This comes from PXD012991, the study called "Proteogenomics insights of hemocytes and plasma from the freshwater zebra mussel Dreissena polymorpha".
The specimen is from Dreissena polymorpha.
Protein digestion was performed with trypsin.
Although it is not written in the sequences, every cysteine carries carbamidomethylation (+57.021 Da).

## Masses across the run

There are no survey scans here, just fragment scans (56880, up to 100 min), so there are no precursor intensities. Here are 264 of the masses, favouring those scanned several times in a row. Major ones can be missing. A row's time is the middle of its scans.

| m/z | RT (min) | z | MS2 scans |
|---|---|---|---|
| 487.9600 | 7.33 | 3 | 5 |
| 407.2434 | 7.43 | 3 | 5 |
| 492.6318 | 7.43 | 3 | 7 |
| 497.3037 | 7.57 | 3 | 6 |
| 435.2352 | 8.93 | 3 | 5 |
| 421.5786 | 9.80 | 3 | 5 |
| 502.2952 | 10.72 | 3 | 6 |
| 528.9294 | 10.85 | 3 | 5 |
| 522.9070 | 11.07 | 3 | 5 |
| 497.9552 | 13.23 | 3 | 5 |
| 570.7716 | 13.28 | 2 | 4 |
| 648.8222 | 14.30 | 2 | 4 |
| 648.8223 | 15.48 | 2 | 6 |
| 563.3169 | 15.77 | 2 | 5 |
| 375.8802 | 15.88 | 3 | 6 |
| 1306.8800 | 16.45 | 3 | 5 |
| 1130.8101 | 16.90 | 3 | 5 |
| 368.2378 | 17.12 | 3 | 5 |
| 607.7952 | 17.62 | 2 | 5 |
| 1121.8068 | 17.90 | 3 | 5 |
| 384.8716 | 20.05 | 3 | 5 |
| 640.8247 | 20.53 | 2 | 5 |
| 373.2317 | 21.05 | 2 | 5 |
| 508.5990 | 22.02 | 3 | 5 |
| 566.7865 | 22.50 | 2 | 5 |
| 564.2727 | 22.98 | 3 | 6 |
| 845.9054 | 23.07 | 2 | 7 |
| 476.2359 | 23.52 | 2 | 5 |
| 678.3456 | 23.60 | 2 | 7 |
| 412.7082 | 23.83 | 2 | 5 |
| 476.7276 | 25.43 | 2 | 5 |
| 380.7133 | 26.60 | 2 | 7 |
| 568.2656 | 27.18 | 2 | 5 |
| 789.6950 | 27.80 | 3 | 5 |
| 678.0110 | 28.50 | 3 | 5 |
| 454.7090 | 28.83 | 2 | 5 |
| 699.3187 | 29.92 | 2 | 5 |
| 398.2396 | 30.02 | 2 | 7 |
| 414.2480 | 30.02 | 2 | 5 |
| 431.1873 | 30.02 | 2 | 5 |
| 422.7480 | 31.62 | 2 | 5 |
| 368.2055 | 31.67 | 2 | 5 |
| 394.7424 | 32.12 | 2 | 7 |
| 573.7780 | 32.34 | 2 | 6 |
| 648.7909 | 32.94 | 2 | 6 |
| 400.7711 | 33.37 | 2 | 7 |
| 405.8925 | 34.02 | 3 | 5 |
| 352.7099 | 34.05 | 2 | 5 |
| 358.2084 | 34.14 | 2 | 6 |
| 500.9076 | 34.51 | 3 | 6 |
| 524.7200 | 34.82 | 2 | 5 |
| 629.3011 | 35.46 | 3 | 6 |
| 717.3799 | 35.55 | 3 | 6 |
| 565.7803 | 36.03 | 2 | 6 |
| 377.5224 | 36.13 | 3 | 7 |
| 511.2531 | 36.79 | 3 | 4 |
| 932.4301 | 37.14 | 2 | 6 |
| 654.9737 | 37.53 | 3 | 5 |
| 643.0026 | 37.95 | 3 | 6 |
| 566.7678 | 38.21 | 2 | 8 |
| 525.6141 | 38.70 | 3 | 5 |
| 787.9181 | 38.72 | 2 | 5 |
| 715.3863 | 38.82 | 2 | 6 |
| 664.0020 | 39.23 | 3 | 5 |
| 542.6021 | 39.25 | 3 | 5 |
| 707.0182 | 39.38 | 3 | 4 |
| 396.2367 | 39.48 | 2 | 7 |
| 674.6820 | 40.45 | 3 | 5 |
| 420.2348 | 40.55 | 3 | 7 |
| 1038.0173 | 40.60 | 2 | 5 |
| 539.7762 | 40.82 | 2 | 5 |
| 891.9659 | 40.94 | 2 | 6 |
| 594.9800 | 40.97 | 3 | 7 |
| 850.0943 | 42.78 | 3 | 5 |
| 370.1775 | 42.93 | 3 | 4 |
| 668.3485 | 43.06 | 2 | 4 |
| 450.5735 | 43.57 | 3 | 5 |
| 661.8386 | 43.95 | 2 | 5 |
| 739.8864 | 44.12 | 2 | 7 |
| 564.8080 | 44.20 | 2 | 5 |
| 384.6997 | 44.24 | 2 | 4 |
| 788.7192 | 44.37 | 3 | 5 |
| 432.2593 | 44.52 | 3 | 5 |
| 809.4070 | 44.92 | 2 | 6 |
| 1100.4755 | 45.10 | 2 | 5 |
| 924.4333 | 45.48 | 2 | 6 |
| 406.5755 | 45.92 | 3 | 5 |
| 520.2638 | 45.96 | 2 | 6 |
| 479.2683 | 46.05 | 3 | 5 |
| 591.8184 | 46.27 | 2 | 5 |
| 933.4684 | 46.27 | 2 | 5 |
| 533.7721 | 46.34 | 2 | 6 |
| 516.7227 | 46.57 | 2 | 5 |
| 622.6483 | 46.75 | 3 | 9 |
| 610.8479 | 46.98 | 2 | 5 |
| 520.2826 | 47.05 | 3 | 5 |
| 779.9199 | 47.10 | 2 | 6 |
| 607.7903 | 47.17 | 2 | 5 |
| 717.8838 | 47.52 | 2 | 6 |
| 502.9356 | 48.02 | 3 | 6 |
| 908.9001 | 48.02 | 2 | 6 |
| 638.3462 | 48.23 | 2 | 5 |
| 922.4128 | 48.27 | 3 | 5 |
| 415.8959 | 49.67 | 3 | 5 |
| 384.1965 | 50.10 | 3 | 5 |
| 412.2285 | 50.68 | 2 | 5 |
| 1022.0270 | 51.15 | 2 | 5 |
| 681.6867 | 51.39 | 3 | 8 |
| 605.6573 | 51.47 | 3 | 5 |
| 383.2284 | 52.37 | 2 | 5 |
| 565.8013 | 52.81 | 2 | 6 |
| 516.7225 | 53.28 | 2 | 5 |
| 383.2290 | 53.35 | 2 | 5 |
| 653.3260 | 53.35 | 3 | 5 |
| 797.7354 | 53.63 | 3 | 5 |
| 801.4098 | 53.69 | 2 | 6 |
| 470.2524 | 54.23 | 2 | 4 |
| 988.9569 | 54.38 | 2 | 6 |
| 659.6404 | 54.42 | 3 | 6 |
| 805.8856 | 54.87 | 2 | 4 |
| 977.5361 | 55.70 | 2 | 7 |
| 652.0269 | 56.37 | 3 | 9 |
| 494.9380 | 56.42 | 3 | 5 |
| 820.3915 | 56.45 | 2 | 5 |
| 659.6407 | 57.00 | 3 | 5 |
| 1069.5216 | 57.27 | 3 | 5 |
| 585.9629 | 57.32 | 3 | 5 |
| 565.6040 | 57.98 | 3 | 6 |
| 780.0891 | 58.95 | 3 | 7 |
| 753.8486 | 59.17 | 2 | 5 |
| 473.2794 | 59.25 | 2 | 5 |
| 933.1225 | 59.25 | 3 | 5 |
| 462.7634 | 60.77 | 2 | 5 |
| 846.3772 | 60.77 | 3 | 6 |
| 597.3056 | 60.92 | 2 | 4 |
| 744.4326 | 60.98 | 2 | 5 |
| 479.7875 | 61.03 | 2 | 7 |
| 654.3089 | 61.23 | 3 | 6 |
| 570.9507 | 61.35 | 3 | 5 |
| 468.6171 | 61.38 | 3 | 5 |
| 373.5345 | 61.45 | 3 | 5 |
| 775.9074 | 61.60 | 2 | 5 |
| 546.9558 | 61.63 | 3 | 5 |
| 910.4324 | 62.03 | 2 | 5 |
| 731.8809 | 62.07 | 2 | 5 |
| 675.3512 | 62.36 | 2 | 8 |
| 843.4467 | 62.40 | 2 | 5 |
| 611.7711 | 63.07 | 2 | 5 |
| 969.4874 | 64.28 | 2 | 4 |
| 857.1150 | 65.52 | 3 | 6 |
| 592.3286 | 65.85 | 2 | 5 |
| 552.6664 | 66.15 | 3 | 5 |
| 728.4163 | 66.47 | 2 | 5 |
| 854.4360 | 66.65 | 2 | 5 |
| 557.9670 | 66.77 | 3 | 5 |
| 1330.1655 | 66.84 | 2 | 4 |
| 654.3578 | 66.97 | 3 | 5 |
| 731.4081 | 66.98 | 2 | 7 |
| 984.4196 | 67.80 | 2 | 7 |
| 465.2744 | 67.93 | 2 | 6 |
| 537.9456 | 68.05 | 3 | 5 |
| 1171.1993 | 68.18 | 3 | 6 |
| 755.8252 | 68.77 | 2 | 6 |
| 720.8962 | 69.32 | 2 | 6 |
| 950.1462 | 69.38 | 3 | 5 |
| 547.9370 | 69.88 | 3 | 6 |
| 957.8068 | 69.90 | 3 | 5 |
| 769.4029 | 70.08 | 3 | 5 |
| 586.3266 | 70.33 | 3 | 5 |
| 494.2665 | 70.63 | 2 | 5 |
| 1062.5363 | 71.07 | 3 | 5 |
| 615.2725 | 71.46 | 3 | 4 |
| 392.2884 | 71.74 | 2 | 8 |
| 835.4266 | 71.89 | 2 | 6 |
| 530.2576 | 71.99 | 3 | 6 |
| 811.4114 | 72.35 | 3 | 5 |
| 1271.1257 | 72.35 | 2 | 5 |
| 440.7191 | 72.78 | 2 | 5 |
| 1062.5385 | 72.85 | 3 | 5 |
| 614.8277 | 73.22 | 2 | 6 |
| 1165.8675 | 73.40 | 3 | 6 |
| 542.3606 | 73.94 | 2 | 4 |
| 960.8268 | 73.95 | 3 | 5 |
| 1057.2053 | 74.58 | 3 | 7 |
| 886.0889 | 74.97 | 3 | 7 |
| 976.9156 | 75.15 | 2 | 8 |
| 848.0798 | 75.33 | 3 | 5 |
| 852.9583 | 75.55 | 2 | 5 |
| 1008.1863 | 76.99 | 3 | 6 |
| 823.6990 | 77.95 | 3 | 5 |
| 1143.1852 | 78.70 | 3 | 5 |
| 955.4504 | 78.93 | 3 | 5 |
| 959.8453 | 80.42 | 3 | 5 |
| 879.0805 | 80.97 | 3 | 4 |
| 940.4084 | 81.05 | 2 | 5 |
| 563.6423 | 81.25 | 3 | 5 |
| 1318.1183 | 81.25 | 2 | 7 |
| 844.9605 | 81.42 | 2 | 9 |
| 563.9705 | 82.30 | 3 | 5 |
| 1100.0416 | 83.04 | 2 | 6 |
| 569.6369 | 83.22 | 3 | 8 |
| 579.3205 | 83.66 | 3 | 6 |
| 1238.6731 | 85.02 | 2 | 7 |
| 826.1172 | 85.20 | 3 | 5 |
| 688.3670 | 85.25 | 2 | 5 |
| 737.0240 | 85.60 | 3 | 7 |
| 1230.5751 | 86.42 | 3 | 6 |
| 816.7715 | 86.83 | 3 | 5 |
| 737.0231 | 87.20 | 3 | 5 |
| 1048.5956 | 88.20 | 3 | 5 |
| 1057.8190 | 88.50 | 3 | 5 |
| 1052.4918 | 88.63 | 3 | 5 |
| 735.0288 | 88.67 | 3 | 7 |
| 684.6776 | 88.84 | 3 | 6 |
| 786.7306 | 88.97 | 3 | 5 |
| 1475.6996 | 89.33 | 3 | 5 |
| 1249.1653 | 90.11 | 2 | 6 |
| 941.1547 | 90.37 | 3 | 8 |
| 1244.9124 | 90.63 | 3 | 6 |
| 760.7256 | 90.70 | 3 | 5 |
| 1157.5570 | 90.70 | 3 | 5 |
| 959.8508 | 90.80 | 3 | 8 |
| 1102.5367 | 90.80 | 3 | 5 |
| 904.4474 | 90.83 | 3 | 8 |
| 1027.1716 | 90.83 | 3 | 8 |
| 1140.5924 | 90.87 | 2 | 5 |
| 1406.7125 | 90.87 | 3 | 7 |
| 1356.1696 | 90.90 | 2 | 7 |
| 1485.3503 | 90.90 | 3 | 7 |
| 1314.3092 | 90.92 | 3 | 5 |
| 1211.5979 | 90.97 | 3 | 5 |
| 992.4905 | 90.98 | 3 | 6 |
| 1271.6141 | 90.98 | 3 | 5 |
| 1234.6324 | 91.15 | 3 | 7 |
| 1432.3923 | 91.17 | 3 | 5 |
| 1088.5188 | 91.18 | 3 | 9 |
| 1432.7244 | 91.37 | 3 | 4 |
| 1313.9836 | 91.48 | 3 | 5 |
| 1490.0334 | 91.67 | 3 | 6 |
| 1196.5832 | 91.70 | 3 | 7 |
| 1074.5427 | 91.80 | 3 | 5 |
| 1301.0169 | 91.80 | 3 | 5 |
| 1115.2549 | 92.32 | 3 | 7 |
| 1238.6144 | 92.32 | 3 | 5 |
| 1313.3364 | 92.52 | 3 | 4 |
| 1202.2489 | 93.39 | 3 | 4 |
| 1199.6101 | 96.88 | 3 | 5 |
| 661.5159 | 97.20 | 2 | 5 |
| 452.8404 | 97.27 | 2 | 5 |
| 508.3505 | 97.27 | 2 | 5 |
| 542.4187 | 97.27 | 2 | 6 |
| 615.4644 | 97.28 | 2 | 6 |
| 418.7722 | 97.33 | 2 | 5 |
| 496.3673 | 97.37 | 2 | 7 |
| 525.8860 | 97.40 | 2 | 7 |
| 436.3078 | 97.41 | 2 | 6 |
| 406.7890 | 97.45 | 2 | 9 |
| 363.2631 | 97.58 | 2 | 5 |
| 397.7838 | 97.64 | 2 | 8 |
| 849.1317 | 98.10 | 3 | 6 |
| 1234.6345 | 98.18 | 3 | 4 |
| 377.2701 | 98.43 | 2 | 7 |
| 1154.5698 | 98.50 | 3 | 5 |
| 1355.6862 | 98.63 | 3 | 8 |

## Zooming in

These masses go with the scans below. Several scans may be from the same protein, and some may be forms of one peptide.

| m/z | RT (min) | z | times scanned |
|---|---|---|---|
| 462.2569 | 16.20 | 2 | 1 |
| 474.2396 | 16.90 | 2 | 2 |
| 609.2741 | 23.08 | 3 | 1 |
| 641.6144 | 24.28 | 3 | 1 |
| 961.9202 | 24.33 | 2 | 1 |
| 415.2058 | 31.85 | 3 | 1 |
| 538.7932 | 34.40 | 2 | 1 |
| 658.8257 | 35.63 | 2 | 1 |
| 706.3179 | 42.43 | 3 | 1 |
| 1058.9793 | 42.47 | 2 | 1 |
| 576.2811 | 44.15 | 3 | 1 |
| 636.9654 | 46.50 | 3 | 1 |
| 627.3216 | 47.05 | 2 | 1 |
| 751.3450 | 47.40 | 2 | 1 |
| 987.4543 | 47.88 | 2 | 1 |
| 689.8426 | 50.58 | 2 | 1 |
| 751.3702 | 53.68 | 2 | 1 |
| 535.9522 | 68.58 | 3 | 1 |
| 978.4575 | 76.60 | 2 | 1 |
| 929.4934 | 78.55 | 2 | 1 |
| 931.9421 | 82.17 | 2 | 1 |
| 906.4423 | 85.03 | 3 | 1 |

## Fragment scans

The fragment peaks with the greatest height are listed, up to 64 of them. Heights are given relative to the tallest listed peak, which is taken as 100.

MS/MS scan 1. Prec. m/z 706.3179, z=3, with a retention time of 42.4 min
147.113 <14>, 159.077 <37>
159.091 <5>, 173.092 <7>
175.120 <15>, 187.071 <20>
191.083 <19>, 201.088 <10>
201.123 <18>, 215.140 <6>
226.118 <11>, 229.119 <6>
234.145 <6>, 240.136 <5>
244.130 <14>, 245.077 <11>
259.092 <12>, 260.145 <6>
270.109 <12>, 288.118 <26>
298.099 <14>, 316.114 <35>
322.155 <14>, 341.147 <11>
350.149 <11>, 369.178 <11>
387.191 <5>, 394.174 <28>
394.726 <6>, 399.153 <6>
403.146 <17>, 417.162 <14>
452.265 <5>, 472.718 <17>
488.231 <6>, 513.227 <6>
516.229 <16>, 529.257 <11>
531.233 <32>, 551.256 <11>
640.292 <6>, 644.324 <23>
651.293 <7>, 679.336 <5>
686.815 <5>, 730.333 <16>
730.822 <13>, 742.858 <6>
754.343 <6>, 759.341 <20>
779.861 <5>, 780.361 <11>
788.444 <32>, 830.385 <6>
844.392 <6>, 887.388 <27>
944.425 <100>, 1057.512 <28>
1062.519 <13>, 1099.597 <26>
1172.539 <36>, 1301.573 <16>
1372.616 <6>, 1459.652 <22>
Candidate sequences: {"AATGEEVSAEDLGGADLHCSK": "secure"}
From: methylcrotonoyl-CoA carboxylase (DPMN_115868, A0A9D4QTR7)
Fragment matches:
y9	944.425
int. TG	159.077
y11	1172.539
int. GEE	316.114
y4	531.233
y10	1057.512
y3	394.174
int. TGE	288.118
y5	644.324
y14	1459.652
y6	759.341
int. GE	187.071
int. EV-CO	201.123
y9²⁺	472.718
int. SAED	403.146
y12	1301.573
y14²⁺	730.333
int. HC	298.099
b3	244.130
y1	147.113
int. TGEE	417.162
int. EE	259.092
int. TGE-H2O	270.109
y10²⁺	529.257
b3-H2O	226.118
int. ED	245.077
int. AE	201.088
y12²⁺	651.293
int. AT	173.092
y16²⁺	844.392
y4-H2O	513.227
y7	830.385
y2	234.145
y13	1372.616
int. EV	229.119
b7-H2O	640.292
int. EVSA	387.191
y13²⁺	686.815
y15²⁺	779.861

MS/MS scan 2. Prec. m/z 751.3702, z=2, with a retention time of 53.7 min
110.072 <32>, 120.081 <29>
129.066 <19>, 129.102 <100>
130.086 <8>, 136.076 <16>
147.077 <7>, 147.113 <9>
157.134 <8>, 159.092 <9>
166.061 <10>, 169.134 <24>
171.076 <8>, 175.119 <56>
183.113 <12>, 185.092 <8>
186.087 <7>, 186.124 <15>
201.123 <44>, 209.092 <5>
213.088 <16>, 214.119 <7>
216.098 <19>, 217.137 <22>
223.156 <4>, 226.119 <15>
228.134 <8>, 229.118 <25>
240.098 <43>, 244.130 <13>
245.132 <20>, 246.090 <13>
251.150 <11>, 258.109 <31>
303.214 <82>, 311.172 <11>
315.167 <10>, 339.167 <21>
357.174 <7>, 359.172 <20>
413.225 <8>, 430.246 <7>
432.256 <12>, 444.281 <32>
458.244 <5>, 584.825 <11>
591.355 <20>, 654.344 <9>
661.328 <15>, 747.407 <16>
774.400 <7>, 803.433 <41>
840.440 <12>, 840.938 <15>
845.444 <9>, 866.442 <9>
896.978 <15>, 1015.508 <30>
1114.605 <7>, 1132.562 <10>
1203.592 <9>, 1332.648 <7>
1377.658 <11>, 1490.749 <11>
Candidate sequences: {"EQVEPDPDFPTVK via the M+1 peak": "secure"}
From: Phosphoglucomutase (DPMN_117174, A0A9D4KQ52)
Fragment matches:
y1-H2O	129.102
b2-H2O	240.098
y7	803.433
y4	444.281
b2	258.109
y9	1015.508
F immonium	120.081
b3-H2O	339.167
y5	591.355
y1	147.113
y1-NH3	130.086
b3	357.174

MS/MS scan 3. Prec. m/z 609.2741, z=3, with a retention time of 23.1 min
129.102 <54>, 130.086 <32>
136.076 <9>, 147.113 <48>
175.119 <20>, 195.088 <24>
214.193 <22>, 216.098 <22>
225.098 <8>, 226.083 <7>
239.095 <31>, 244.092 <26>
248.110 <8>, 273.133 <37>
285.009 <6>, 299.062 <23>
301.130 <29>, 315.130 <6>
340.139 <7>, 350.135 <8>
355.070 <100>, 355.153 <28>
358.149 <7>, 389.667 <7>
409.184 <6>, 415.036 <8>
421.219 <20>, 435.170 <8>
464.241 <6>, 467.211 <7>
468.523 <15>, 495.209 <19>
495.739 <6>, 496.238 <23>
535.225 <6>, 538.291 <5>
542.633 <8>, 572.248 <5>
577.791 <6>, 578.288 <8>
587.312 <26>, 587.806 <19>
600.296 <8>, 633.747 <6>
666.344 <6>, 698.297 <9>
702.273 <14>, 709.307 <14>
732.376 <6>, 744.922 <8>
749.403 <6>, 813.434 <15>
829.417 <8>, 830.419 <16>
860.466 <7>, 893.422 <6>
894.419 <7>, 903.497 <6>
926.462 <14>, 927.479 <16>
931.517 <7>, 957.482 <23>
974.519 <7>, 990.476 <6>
Candidate sequences: {"HYGHVDCPGHQDYIK": "secure"}
From: Elongation factor Tu (DPMN_118685, A0A9D4GGW5)
Fragment matches:
y1-H2O	129.102
y1	147.113
a2	273.133
y1-NH3	130.086
b2	301.130
b6²⁺	355.153
y8	957.482
b4	495.209
b6	709.307
b12²⁺	702.273
Y immonium	136.076
b7²⁺	435.170
b4²⁺	248.110
a4	467.211
b3-H2O	340.139
b3	358.149
int. PGHQD	535.225
y5	666.344
int. GHVD	409.184
y4	538.291

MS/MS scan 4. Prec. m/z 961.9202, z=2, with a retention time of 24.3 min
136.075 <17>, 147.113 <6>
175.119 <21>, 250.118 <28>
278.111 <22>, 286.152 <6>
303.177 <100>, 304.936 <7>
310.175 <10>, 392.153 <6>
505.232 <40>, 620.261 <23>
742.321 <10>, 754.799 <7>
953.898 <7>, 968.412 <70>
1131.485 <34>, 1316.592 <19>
Candidate sequences: {"NYNNTGKYPESCGQYK": "secure"}
From: Phosphoglucomutase (DPMN_117174, A0A9D4KQ52)
Fragment matches:
y8	968.412
y9	1131.485
a2	250.118
b2	278.111
y11	1316.592
Y immonium	136.075
y6	742.321
y2	310.175
y1	147.113
b3	392.153

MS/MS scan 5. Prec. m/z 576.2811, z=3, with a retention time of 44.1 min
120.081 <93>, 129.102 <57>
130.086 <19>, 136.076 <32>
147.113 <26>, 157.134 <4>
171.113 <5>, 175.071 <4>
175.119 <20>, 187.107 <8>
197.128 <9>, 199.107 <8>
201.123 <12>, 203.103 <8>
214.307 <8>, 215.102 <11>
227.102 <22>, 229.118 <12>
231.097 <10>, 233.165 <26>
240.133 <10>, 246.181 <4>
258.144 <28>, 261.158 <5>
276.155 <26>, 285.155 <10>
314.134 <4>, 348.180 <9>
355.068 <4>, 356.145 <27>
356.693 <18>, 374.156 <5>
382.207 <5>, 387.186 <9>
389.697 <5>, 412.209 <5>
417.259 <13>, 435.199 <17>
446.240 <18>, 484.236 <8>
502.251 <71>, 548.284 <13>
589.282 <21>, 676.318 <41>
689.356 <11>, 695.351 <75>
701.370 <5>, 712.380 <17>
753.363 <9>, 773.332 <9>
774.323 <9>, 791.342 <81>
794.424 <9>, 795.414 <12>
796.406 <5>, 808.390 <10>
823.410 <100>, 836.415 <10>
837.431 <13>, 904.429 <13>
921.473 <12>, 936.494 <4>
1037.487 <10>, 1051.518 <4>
Candidate sequences: {"FLRYDQIDSSPEEK": "secure"}
From: Elongation factor Tu (DPMN_118685, A0A9D4GGW5)
Fragment matches:
b6	823.410
F immonium	120.081
y7	791.342
b5	695.351
y4	502.251
y1-H2O	129.102
y6	676.318
Y immonium	136.076
y2-H2O	258.144
int. PEE	356.145
a2	233.165
y1	147.113
y2	276.155
int. PE	227.102
y5	589.282
y1-NH3	130.086
int. RYD	435.199
int. LRYD	548.284
b3	417.259
y8	904.429
int. ID-CO	201.123
int. ID	229.118
a6	795.414
y3-H2O	387.186
y7-NH3	774.323
b5²⁺	348.180
y7-H2O	773.332
y4-H2O	484.236
int. PE-CO	199.107
y3²⁺	203.103
b2	261.158
b6²⁺	412.209
b7	936.494
b8	1051.518
int. SPE	314.134
int. SS	175.071

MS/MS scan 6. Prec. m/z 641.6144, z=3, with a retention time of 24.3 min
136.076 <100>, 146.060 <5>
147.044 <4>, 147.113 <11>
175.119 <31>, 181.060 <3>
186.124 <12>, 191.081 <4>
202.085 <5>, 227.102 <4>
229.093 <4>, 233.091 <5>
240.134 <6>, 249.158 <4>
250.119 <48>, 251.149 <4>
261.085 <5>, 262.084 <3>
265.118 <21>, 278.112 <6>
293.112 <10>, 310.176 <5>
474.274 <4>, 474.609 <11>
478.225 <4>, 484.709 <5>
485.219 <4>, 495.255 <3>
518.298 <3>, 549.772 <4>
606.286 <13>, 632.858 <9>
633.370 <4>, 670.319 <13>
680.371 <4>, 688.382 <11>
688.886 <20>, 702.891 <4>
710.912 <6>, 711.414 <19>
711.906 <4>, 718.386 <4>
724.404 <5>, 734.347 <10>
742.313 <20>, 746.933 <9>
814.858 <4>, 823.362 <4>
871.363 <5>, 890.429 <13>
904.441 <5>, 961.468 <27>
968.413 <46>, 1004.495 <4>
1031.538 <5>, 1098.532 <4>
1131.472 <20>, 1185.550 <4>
The same neutral mass as scan 4, at another charge and at about the same time. Recurring here: scan 4's b2, y1, y2, y6, y8 and y9.
Candidate sequences: {"NYNNTGKYPESCGQYK": "secure"}
From: Phosphoglucomutase (DPMN_117174, A0A9D4KQ52)
Fragment matches:
Y immonium	136.076
a2	250.119
y8	968.413
y6	742.313
y9	1131.472
int. GK	186.124
y1	147.113
b2	278.112
y8²⁺	484.709
y2	310.176
y7	871.363
b2-NH3	261.085
int. NN	229.093
y14²⁺	823.362
int. PE	227.102
y14-NH3²⁺	814.858
y4	495.255

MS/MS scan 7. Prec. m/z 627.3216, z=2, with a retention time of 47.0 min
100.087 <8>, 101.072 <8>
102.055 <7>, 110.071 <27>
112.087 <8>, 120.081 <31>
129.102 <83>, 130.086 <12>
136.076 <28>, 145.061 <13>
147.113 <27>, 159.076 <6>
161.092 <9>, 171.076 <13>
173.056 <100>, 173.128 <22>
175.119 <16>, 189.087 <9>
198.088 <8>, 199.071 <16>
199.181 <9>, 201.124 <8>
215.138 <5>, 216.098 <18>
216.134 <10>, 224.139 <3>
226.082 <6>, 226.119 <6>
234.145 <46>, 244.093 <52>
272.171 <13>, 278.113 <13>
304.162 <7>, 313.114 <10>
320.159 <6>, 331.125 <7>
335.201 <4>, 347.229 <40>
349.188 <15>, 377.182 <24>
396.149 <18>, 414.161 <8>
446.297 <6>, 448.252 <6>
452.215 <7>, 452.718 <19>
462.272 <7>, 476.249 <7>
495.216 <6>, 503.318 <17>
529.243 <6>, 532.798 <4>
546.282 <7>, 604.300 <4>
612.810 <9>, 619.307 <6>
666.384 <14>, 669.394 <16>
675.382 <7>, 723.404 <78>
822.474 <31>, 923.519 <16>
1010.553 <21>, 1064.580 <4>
Candidate sequences: {"DGASTVGYGVISK": "secure"}
From: Elongation factor Tu (DPMN_118685, A0A9D4GGW5)
Fragment matches:
b2	173.056
y1-H2O	129.102
y7	723.404
b3	244.093
y2	234.145
y3	347.229
y8	822.474
Y immonium	136.076
y1	147.113
int. VGYG	377.182
int. TV-CO	173.128
y10	1010.553
a3	216.098
y5	503.318
y9	923.519
y6	666.384
a2	145.061
int. ST-H2O	171.076
int. GYG	278.113
y1-NH3	130.086
b4-H2O	313.114
y2-H2O	216.134
int. ST-CO	161.092
int. ST	189.087
b5-H2O	414.161
int. TV	201.124
b4	331.125
int. VGY	320.159
int. AS	159.076
b3-H2O	226.082
y4	446.297

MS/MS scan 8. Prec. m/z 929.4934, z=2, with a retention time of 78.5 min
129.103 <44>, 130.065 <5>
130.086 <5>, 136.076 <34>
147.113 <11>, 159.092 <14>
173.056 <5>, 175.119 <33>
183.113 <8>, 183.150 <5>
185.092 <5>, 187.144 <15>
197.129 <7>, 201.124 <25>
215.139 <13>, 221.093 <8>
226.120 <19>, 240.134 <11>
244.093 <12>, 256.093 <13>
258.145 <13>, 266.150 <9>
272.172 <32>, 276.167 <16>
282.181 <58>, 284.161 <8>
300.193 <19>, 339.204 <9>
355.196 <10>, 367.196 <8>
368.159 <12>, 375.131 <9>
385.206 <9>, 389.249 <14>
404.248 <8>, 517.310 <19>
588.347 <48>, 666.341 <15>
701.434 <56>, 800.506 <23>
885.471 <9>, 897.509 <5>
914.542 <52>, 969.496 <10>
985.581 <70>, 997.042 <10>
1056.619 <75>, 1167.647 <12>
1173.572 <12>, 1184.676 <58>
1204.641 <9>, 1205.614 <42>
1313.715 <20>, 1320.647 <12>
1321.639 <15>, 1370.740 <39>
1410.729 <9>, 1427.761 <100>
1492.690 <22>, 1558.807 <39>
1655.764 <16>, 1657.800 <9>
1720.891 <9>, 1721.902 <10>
Candidate sequences: {"ISVMGGEQAANVLAQITR": "secure"}
From: methylcrotonoyl-CoA carboxylase (DPMN_115868, A0A9D4QTR7)
Fragment matches:
y14	1427.761
y10	1056.619
y9	985.581
y11	1184.676
b3-H2O	282.181
y6	701.434
y8	914.542
y5	588.347
y15	1558.807
y13	1370.740
y1	175.119
b2	201.124
y7	800.506
y12	1313.715
b3	300.193
y4	517.310
y2	276.167
int. IT-CO	187.144
y3	389.249
int. IT	215.139
y11-NH3	1167.647
int. GGE	244.093
y14-NH3	1410.729
int. MGGE	375.131
b2-H2O	183.113
int. IT-H2O	197.129
y8-NH3	897.509

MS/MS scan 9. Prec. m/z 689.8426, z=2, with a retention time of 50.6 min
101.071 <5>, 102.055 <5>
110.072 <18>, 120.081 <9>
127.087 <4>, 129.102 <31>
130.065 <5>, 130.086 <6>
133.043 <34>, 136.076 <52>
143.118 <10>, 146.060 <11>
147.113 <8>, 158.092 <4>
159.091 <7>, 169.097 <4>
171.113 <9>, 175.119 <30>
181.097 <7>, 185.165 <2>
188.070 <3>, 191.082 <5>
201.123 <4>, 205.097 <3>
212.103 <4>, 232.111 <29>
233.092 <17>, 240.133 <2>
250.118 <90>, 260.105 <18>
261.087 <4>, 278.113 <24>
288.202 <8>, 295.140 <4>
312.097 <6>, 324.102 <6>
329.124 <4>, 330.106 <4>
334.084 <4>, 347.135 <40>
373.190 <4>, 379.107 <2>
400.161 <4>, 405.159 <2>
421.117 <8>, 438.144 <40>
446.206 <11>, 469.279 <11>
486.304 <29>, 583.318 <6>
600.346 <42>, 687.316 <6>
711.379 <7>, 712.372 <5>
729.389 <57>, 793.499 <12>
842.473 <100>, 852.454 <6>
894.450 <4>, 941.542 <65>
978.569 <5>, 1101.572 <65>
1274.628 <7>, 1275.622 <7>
Candidate sequences: {"NYCVIENPTIR": "favoured"}
Fragment matches:
y7	842.473
a2	250.118
y8	941.542
y9	1101.572
y6	729.389
Y immonium	136.076
y5	600.346
b3	438.144
C(cam) immonium	133.043
y1	175.119
y4	486.304
b2	278.113
b2-H2O	260.105
y4-NH3	469.279
b3-NH3	421.117
y2	288.202
y6-H2O	711.379
int. YC	324.102
y5-NH3	583.318
E immonium	102.055
int. CVI	373.190
b2-NH3	261.087
y1-NH3	158.092
int. NP	212.103

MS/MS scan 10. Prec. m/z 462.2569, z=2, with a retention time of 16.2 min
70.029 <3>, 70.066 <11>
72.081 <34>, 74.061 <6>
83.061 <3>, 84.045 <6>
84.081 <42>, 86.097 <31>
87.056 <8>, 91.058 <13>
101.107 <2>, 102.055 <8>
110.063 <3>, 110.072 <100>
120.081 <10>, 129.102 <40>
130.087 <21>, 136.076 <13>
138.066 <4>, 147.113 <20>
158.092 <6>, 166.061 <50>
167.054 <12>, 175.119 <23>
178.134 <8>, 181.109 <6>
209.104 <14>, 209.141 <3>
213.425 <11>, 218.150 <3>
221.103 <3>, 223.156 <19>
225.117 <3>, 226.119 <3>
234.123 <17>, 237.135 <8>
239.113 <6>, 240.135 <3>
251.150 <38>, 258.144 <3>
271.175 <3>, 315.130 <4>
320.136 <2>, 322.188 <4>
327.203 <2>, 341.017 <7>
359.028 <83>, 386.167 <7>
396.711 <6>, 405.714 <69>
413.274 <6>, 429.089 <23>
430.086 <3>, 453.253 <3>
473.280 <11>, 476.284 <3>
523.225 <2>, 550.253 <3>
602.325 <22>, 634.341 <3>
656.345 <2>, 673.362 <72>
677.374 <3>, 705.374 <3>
Candidate sequences: {"IHAENAIR": "favoured"}
From: Charged multivesicular body protein 1b (DPMN_044788, A0A9D4HWR3), if the peptide is right
Fragment matches:
H immonium	110.072
y6	673.362
y7²⁺	405.714
b2	251.150
L/I immonium	86.097
y1	175.119
y5	602.325
a2	223.156
int. HA	209.104
y4	473.280
E immonium	102.055
N immonium	87.056
int. AENA	386.167
y7-H2O²⁺	396.711
E-H2O immonium	84.045
y1-NH3	158.092
int. HA-CO	181.109
int. AEN	315.130
b3	322.188
b4²⁺	226.119
y2-NH3	271.175
parent-H2O²⁺	453.253

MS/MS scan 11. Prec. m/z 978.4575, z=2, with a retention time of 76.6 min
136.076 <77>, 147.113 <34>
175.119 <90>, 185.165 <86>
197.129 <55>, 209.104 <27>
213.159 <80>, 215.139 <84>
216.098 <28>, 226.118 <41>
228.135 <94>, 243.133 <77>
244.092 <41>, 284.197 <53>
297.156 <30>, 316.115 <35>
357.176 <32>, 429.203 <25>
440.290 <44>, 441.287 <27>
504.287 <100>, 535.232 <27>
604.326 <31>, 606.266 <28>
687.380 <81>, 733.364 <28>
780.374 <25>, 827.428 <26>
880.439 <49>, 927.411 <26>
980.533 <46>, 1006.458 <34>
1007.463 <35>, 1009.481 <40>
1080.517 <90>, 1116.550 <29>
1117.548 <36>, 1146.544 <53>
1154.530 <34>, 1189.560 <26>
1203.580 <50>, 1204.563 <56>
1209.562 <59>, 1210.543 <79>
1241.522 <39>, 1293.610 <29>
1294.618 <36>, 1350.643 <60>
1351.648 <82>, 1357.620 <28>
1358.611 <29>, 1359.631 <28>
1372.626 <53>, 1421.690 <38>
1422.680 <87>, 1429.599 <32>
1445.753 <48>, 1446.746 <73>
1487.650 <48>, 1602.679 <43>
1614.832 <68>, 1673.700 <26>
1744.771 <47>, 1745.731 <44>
Candidate sequences: {"ELLNEFGFDGDNTPM[Oxidation]IK": "probable"}
From: Elongation factor Tu (DPMN_118685, A0A9D4GGW5)
Fragment matches:
y4	504.287
a2	215.139
y11	1210.543
b2	243.133
y11-CH4SO	1146.544
y4-CH4SO	440.290
y12-CH4SO 13C	1294.618
y9 13C	1007.463
y1	147.113
y9	1006.458
y12-CH4SO	1293.610
y12	1357.620
y8-CH4SO	827.428

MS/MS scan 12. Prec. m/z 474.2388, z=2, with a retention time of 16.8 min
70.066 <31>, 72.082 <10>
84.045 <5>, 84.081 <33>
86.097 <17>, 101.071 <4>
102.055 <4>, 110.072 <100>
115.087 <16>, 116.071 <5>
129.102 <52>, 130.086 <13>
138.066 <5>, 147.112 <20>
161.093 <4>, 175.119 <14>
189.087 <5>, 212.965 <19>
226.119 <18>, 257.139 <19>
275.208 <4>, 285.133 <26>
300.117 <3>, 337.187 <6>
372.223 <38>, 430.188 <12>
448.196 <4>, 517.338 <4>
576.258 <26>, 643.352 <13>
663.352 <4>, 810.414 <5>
Candidate sequences: {"HFYQPQK": "secure"}
From: Phosphoglucomutase (DPMN_117174, A0A9D4KQ52)
Fragment matches:
H immonium	110.072
y1-H2O	129.102
y3	372.223
K-NH3 immonium	84.081
P immonium	70.066
b4	576.258
b2	285.133
y1	147.112
a2	257.139
int. QP	226.119
y1-NH3	130.086
b3-H2O	430.188
y6	810.414
Q-NH3 immonium	84.045
Q immonium	101.071
b3	448.196
y5	663.352

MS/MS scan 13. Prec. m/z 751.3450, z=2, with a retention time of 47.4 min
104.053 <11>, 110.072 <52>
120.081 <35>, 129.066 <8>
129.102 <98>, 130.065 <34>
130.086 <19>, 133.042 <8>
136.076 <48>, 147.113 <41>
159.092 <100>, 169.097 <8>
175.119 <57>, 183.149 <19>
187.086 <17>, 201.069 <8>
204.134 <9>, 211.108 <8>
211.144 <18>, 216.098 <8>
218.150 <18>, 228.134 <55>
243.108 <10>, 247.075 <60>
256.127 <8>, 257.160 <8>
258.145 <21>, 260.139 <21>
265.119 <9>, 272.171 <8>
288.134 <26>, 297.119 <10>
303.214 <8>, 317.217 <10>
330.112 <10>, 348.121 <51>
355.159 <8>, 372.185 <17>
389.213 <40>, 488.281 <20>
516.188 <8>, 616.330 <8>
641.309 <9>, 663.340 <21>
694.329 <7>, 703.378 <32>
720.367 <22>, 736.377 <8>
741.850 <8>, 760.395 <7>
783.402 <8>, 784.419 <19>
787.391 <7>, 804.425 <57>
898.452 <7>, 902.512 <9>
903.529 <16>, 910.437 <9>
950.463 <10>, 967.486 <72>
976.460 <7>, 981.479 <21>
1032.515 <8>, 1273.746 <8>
Candidate sequences: {"MDTWYTSQVNQK via the M+1 peak": "secure"}
From: Constitutive coactivator of PPAR-gamma-like protein 1 (DPMN_118690, A0A9D4JLZ0)
Fragment matches:
W immonium	159.092
y1-H2O	129.102
y8	967.486
b2	247.075
y7	804.425
int. QV	228.134
b3	348.121
Y immonium	136.076
y1	147.113
y3	389.213
y6	703.378
int. TW	288.134
int. TW-CO	260.139
y2-NH3	258.145
y4	488.281
y1-NH3	130.086
y3-NH3	372.185
M immonium	104.053
y8-NH3	950.463
int. NQ	243.108
b3-H2O	330.112
int. YT	265.119
b4-H2O	516.188
int. SQ	216.098
parent-H2O²⁺	741.850
y2-H2O	257.160
y5	616.330
y7-NH3	787.391

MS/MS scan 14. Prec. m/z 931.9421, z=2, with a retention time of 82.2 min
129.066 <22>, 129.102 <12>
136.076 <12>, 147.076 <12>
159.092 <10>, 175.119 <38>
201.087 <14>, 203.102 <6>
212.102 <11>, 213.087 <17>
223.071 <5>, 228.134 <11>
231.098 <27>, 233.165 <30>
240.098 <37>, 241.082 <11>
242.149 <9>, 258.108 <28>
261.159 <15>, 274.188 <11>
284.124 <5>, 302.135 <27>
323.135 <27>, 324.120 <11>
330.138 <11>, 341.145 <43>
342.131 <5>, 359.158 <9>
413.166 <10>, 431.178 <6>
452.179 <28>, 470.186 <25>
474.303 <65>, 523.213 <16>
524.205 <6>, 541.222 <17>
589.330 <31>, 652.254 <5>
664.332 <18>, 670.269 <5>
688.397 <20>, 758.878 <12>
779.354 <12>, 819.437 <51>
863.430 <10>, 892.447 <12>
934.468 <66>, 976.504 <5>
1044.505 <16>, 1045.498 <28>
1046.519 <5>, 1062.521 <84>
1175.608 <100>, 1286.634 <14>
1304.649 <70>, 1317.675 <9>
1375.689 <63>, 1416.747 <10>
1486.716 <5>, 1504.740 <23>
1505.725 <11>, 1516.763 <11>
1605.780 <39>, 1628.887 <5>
Candidate sequences: {"EQTEAELQDMVDSIVR": "secure"}
From: Phosphoglucomutase (DPMN_117174, A0A9D4KQ52)
Fragment matches:
y10	1175.608
y9	1062.521
y11	1304.649
y8	934.468
y4	474.303
y12	1375.689
y7	819.437
b3-H2O	341.145
y14	1605.780
y1	175.119
b2-H2O	240.098
y5	589.330
y9-NH3	1045.498
b2	258.108
int. TE	231.098
int. TEA	302.135
b4-H2O	470.186
y13	1504.740
y6	688.397
b5-H2O	541.222
int. TE-H2O	213.087
y9-H2O	1044.505
y11-H2O	1286.634
int. EA	201.087
y2	274.188
b2-NH3	241.082
int. LQ	242.149
b3	359.158
int. TE-CO	203.102
int. TEAE	431.178
b6-H2O	670.269
int. TEA-H2O	284.124
b3-NH3	342.131
y13-H2O	1486.716

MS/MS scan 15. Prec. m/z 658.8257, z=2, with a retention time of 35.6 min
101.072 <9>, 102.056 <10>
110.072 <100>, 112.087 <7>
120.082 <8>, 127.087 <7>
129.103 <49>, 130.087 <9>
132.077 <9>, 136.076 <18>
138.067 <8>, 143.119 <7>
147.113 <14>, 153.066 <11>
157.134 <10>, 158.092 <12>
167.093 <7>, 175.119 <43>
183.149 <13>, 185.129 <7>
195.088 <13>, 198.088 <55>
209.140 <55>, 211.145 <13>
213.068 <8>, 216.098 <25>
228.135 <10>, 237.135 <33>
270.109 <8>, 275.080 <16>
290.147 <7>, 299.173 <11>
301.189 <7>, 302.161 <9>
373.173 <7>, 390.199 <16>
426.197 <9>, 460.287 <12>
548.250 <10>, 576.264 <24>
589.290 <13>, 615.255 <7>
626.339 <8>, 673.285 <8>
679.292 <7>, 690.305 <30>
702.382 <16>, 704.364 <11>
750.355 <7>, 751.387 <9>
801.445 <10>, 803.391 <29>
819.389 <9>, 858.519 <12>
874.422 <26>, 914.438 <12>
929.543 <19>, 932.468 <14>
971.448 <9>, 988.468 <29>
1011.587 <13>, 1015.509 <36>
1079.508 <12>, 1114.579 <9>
Candidate sequences: {"GSALNALNGENEK": "secure"}
From: Elongation factor Tu (DPMN_118685, A0A9D4GGW5)
Fragment matches:
b3-H2O	198.088
y1-H2O	129.103
y6	690.305
y9	988.468
y7	803.391
y8	874.422
b3	216.098
y5	576.264
y3	390.199
y1	147.113
int. ALN	299.173
E immonium	102.056
b5-NH3	426.197
y9-NH3	971.448
y1-NH3	130.087
y6-NH3	673.285
y3-NH3	373.173
Probable second peptide in the scan: HVM[Oxidation]IDEDLTAR [z=2] - y1 175.119, b2 237.135, y4 460.287, y7 819.389, y8 932.468, y9 1079.508

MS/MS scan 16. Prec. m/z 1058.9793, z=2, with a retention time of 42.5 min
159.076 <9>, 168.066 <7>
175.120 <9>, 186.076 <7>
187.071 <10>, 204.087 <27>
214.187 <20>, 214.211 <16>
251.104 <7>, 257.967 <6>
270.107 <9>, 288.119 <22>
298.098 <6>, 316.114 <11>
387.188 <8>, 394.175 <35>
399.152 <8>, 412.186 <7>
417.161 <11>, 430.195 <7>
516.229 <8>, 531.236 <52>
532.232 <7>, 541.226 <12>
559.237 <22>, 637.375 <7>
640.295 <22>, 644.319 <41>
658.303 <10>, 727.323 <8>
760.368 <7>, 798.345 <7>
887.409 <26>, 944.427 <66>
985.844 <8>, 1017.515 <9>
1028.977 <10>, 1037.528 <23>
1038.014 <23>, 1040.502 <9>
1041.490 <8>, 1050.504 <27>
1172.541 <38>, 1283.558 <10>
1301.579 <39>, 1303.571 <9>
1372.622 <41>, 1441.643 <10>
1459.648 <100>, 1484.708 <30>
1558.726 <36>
The same neutral mass as scan 1, in a different charge state and at about the same time. Recurring here: that scan's y3, y4, y5, y9, y11, y12, y13 and y14.
Candidate sequences: {"AATGEEVSAEDLGGADLHCSK": "secure"}
From: methylcrotonoyl-CoA carboxylase (DPMN_115868, A0A9D4QTR7)
Fragment matches:
y14	1459.648
y9	944.427
y4	531.236
y13	1372.622
y5	644.319
y12	1301.579
y11	1172.541
y15	1558.726
y3	394.175
y8	887.409
b7-H2O	640.295
int. TGE	288.119
b6	559.237
b6-H2O	541.226
int. TGEE	417.161
int. GEE	316.114
b7	658.303
int. GE	187.071
y14-H2O	1441.643
y12-H2O	1283.558
int. TG	159.076
int. TGE-H2O	270.107
int. EVSA	387.188
b8-H2O	727.323
b5	430.195
b5-H2O	412.186
int. HC	298.098

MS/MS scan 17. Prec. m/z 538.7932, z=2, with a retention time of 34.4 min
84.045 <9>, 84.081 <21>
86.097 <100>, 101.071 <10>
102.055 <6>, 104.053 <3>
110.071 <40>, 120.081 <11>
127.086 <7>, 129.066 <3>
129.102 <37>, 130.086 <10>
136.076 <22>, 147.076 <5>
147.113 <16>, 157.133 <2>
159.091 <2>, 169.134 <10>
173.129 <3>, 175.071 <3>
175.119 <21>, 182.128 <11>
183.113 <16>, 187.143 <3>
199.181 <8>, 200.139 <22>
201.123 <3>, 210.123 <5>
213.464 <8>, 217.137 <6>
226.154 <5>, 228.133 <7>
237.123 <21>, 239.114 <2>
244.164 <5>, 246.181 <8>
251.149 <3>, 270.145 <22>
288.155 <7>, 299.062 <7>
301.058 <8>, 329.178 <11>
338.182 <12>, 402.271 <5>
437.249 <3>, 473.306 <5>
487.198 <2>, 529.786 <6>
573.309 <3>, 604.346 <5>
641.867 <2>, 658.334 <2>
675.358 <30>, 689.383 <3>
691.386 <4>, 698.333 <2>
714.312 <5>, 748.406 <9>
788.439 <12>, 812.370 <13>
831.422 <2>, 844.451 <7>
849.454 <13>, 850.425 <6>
Candidate sequences: {"QVTGSMAGVVK": "secure"}
From: Charged multivesicular body protein 1b (DPMN_044788, A0A9D4HWR3)
Fragment matches:
y1-H2O	129.102
a2	200.139
K-NH3 immonium	84.081
y1	147.113
y9	849.454
b3	329.178
y1-NH3	130.086
a1	101.071
y8	748.406
Q-NH3 immonium	84.045
y2	246.181
b2	228.133
parent-H2O²⁺	529.786
b8-H2O	714.312
y5	473.306
y6	604.346
b2-H2O	210.123
y4	402.271
y7	691.386
M immonium	104.053

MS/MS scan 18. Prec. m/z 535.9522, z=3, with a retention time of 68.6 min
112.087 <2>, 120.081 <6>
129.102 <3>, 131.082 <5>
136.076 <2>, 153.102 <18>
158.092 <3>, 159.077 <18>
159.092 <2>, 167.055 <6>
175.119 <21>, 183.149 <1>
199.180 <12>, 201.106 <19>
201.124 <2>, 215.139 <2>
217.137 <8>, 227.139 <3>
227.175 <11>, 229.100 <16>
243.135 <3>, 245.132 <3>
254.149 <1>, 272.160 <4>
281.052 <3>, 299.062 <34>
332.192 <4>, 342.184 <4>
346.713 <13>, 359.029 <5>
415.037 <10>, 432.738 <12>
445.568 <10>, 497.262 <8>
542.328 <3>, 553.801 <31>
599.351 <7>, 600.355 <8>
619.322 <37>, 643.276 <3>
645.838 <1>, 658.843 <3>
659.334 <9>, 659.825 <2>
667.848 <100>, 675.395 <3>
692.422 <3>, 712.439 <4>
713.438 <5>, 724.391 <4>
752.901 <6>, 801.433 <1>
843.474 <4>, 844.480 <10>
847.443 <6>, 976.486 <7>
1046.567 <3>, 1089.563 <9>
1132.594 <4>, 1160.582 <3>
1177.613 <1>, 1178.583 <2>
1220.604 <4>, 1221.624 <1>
Candidate sequences: {"TGLPMLEGDRFTLR": "secure"}
From: Elongation factor Tu (DPMN_118685, A0A9D4GGW5)
Fragment matches:
y11²⁺	667.848
y10²⁺	619.322
y9²⁺	553.801
y1	175.119
int. PM-CO	201.106
b2	159.077
int. PM	229.100
y5²⁺	346.713
y7²⁺	432.738
y11³⁺	445.568
y11-NH3²⁺	659.334
y9-NH3	1089.563
int. ML-CO	217.137
y8²⁺	497.262
y8-NH3	976.486
y13²⁺	752.901
F immonium	120.081
y7-NH3	847.443
a2	131.082
b3	272.160
y10-NH3	1220.604
y12²⁺	724.391
int. LPM	342.184
int. PMLEGD	643.276
int. LE	243.135
int. ML	245.132
y5	692.422
y5-NH3	675.395
y1-NH3	158.092
y11-H2O²⁺	658.843
int. TL	215.139
R-NH3 immonium	112.087
b12²⁺	659.825
b3-H2O	254.149

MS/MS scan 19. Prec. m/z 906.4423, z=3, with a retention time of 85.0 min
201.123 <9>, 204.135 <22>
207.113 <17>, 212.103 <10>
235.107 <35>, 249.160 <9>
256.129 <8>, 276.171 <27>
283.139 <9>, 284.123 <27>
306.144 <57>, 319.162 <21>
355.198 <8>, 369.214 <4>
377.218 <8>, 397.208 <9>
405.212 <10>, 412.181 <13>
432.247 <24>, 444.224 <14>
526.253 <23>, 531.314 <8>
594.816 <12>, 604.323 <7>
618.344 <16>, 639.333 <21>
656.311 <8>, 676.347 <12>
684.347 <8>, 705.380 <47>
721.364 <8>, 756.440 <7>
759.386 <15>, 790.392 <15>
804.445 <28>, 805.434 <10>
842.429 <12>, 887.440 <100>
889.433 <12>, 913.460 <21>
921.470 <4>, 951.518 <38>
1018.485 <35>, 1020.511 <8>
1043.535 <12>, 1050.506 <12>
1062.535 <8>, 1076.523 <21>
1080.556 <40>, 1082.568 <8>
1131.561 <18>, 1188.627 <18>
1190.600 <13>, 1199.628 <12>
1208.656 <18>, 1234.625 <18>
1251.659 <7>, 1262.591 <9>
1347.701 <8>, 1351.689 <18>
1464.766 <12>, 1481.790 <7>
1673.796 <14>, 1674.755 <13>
Candidate sequences: {"SFAVPADIEIPNAEMIMPGENAIMR via the M+1 peak": "favoured", "SFAVPADIEIPN[Deamidated]AEMIMPGENAIMR": "outside chance"}
From: Elongation factor Tu (DPMN_118685, A0A9D4GGW5)
Fragment matches under the best match:
y8	887.440
b3	306.144
y9	1018.485
b2	235.107
int. PAD	284.123
int. PADIE	526.253
int. PADIEI	639.333
y10	1131.561
a2	207.113
y7	790.392
y15	1673.796
y8²⁺	444.224
int. PNAE	412.181
b10	1043.535
b4	405.212
int. PADI	397.208
int. PNA	283.139
y11	1262.591
a4	377.218
int. PNAEMI	656.311
y5	604.323

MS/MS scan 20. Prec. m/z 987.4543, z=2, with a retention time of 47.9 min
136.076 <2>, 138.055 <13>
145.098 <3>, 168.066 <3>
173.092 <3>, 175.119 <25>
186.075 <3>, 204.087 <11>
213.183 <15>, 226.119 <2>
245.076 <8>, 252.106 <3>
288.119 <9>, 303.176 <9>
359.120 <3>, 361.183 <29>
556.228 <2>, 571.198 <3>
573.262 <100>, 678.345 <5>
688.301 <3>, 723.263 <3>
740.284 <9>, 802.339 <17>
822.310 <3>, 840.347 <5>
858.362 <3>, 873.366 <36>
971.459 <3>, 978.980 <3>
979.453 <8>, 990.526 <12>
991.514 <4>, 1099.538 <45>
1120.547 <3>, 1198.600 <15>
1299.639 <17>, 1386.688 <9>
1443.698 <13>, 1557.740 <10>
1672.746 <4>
Candidate sequences: {"TADENGSTVILANDPDADR": "secure"}
From: Phosphoglucomutase (DPMN_117174, A0A9D4KQ52)
Fragment matches:
y5	573.262
y10	1099.538
y8	873.366
y3	361.183
y1	175.119
y7	802.339
y12	1299.639
y11	1198.600
y14	1443.698
y15	1557.740
b3	288.119
y13	1386.688
int. DE	245.076
y6	688.301
b6-NH3	571.198
b9-NH3	858.362
b2	173.092
int. DEN	359.120
a2	145.098
y5-NH3	556.228

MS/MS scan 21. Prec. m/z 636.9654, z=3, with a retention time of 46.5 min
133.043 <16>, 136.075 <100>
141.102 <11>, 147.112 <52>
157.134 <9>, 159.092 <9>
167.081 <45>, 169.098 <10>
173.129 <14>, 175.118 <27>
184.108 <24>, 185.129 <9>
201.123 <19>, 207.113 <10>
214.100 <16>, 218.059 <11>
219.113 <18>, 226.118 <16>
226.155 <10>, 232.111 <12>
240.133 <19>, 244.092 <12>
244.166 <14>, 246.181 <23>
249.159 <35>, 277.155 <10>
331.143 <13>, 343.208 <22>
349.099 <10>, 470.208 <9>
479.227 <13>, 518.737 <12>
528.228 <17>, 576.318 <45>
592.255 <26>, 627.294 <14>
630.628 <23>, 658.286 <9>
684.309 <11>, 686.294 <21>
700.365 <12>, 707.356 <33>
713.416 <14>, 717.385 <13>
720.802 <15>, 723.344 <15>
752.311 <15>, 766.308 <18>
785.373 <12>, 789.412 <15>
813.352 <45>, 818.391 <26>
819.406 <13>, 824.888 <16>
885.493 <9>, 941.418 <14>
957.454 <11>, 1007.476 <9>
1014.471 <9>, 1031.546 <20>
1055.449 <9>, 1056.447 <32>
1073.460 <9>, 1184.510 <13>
Candidate sequences: {"QMLDRGEAGDQMGCLVK via the M+1 peak": "probable"}
From: Elongation factor Tu (DPMN_118685, A0A9D4GGW5)
Fragment matches:
y1	147.112
b7-NH3	813.352
y5	576.318
y6	707.356
b10-NH3	1056.447
y7-NH3	818.391
b11-H2O²⁺	592.255
parent-H2O³⁺	630.628
y2	246.181
b13-H2O²⁺	686.294
b14-H2O²⁺	766.308
b10-H2O²⁺	528.228
y15²⁺	824.888
C(cam) immonium	133.043
b9-NH3	941.418
b5-NH3	627.294
b11-NH3	1184.510
int. GCL	331.143
int. DQ	244.092
a2	232.111
b6-NH3	684.309
int. GC	218.059
int. MGC	349.099
b10-H2O	1055.449
b4-H2O	470.208
y9	1007.476
b10	1073.460

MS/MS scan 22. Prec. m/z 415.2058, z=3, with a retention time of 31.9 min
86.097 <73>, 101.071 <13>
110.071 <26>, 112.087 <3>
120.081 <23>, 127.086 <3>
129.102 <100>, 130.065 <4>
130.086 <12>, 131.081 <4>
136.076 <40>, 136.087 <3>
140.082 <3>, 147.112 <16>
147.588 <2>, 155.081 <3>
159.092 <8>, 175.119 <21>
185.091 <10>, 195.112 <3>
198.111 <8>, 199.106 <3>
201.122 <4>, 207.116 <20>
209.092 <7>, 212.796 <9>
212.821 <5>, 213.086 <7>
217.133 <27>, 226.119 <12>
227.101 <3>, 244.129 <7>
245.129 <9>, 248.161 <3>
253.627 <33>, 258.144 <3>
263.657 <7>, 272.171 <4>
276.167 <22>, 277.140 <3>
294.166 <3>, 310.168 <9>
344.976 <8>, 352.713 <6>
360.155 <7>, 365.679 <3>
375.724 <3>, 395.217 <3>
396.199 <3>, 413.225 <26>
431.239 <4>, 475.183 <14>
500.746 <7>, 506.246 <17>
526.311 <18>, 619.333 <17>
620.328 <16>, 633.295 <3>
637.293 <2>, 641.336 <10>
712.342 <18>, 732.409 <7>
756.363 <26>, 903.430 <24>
Candidate sequences: {"KDPFDDIHTR": "secure"}
From: Phosphoglucomutase (DPMN_117174, A0A9D4KQ52)
Fragment matches:
L/I immonium	86.097
int. PF-CO	217.133
y3	413.225
H immonium	110.071
y6	756.363
y7	903.430
F immonium	120.081
y2	276.167
y1	175.119
y3²⁺	207.116
y4	526.311
int. DPFD	475.183
b2-H2O	226.119
y5	641.336
int. DP-CO	185.091
int. PF	245.129
y3-H2O²⁺	198.111
int. DPF	360.155
int. DP	213.086
y4²⁺	263.657
b2	244.129
y8²⁺	500.746
b2-NH3	227.101
y3-NH3	396.199
y3-H2O	395.217
R-NH3 immonium	112.087

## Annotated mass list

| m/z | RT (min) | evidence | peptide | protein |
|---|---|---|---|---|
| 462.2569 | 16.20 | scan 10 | IHAENAIR (uncertain) | Charged multivesicular body protein 1b (A0A9D4HWR3), if the peptide is right |
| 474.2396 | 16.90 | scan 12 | HFYQPQK | Phosphoglucomutase (A0A9D4KQ52) |
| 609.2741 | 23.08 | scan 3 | HYGHVDCPGHQDYIK | Elongation factor Tu (A0A9D4GGW5) |
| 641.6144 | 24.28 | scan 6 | NYNNTGKYPESCGQYK | Phosphoglucomutase (A0A9D4KQ52) |
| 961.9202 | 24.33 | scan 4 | NYNNTGKYPESCGQYK | Phosphoglucomutase (A0A9D4KQ52) |
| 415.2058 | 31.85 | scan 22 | KDPFDDIHTR | Phosphoglucomutase (A0A9D4KQ52) |
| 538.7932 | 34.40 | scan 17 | QVTGSMAGVVK | Charged multivesicular body protein 1b (A0A9D4HWR3) |
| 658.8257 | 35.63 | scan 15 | GSALNALNGENEK | Elongation factor Tu (A0A9D4GGW5) |
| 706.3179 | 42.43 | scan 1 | AATGEEVSAEDLGGADLHCSK | methylcrotonoyl-CoA carboxylase (A0A9D4QTR7) |
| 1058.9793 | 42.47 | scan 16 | AATGEEVSAEDLGGADLHCSK | methylcrotonoyl-CoA carboxylase (A0A9D4QTR7) |
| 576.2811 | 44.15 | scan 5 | FLRYDQIDSSPEEK | Elongation factor Tu (A0A9D4GGW5) |
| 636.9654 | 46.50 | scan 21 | QMLDRGEAGDQMGCLVK via the M+1 peak | Elongation factor Tu (A0A9D4GGW5) |
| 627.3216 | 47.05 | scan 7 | DGASTVGYGVISK | Elongation factor Tu (A0A9D4GGW5) |
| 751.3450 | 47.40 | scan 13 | MDTWYTSQVNQK via the M+1 peak | Constitutive coactivator of PPAR-gamma-like protein 1 (A0A9D4JLZ0) |
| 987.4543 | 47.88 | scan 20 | TADENGSTVILANDPDADR | Phosphoglucomutase (A0A9D4KQ52) |
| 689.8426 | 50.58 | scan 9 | NYCVIENPTIR (uncertain) | - |
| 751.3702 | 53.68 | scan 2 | EQVEPDPDFPTVK via the M+1 peak | Phosphoglucomutase (A0A9D4KQ52) |
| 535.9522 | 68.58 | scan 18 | TGLPMLEGDRFTLR | Elongation factor Tu (A0A9D4GGW5) |
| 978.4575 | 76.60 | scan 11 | ELLNEFGFDGDNTPM[Oxidation]IK | Elongation factor Tu (A0A9D4GGW5) |
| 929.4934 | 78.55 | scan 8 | ISVMGGEQAANVLAQITR | methylcrotonoyl-CoA carboxylase (A0A9D4QTR7) |
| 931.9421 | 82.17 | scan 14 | EQTEAELQDMVDSIVR | Phosphoglucomutase (A0A9D4KQ52) |
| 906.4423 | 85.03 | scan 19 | SFAVPADIEIPNAEMIMPGENAIMR via the M+1 peak (uncertain) | Elongation factor Tu (A0A9D4GGW5) |

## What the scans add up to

- Scans 1, 8 and 16: 2 peptides of methylcrotonoyl-CoA carboxylase (DPMN_115868, A0A9D4QTR7). These scans cover residues 237-257 and 458-475 of its 551 residues.
- Scans 2, 4, 6, 12, 14, 20 and 22: 6 peptides of Phosphoglucomutase (DPMN_117174, A0A9D4KQ52). These scans cover residues 204-213, 265-277, 370-388, 558-573 and 642-664 of its 672 residues.
- Scans 3, 5, 7, 11, 15, 18, 19 and 21: 8 peptides of Elongation factor Tu (DPMN_118685, A0A9D4GGW5). These scans cover residues 89-102, 121-135, 200-229, 310-326, 381-405 and 410-436 of its 465 residues.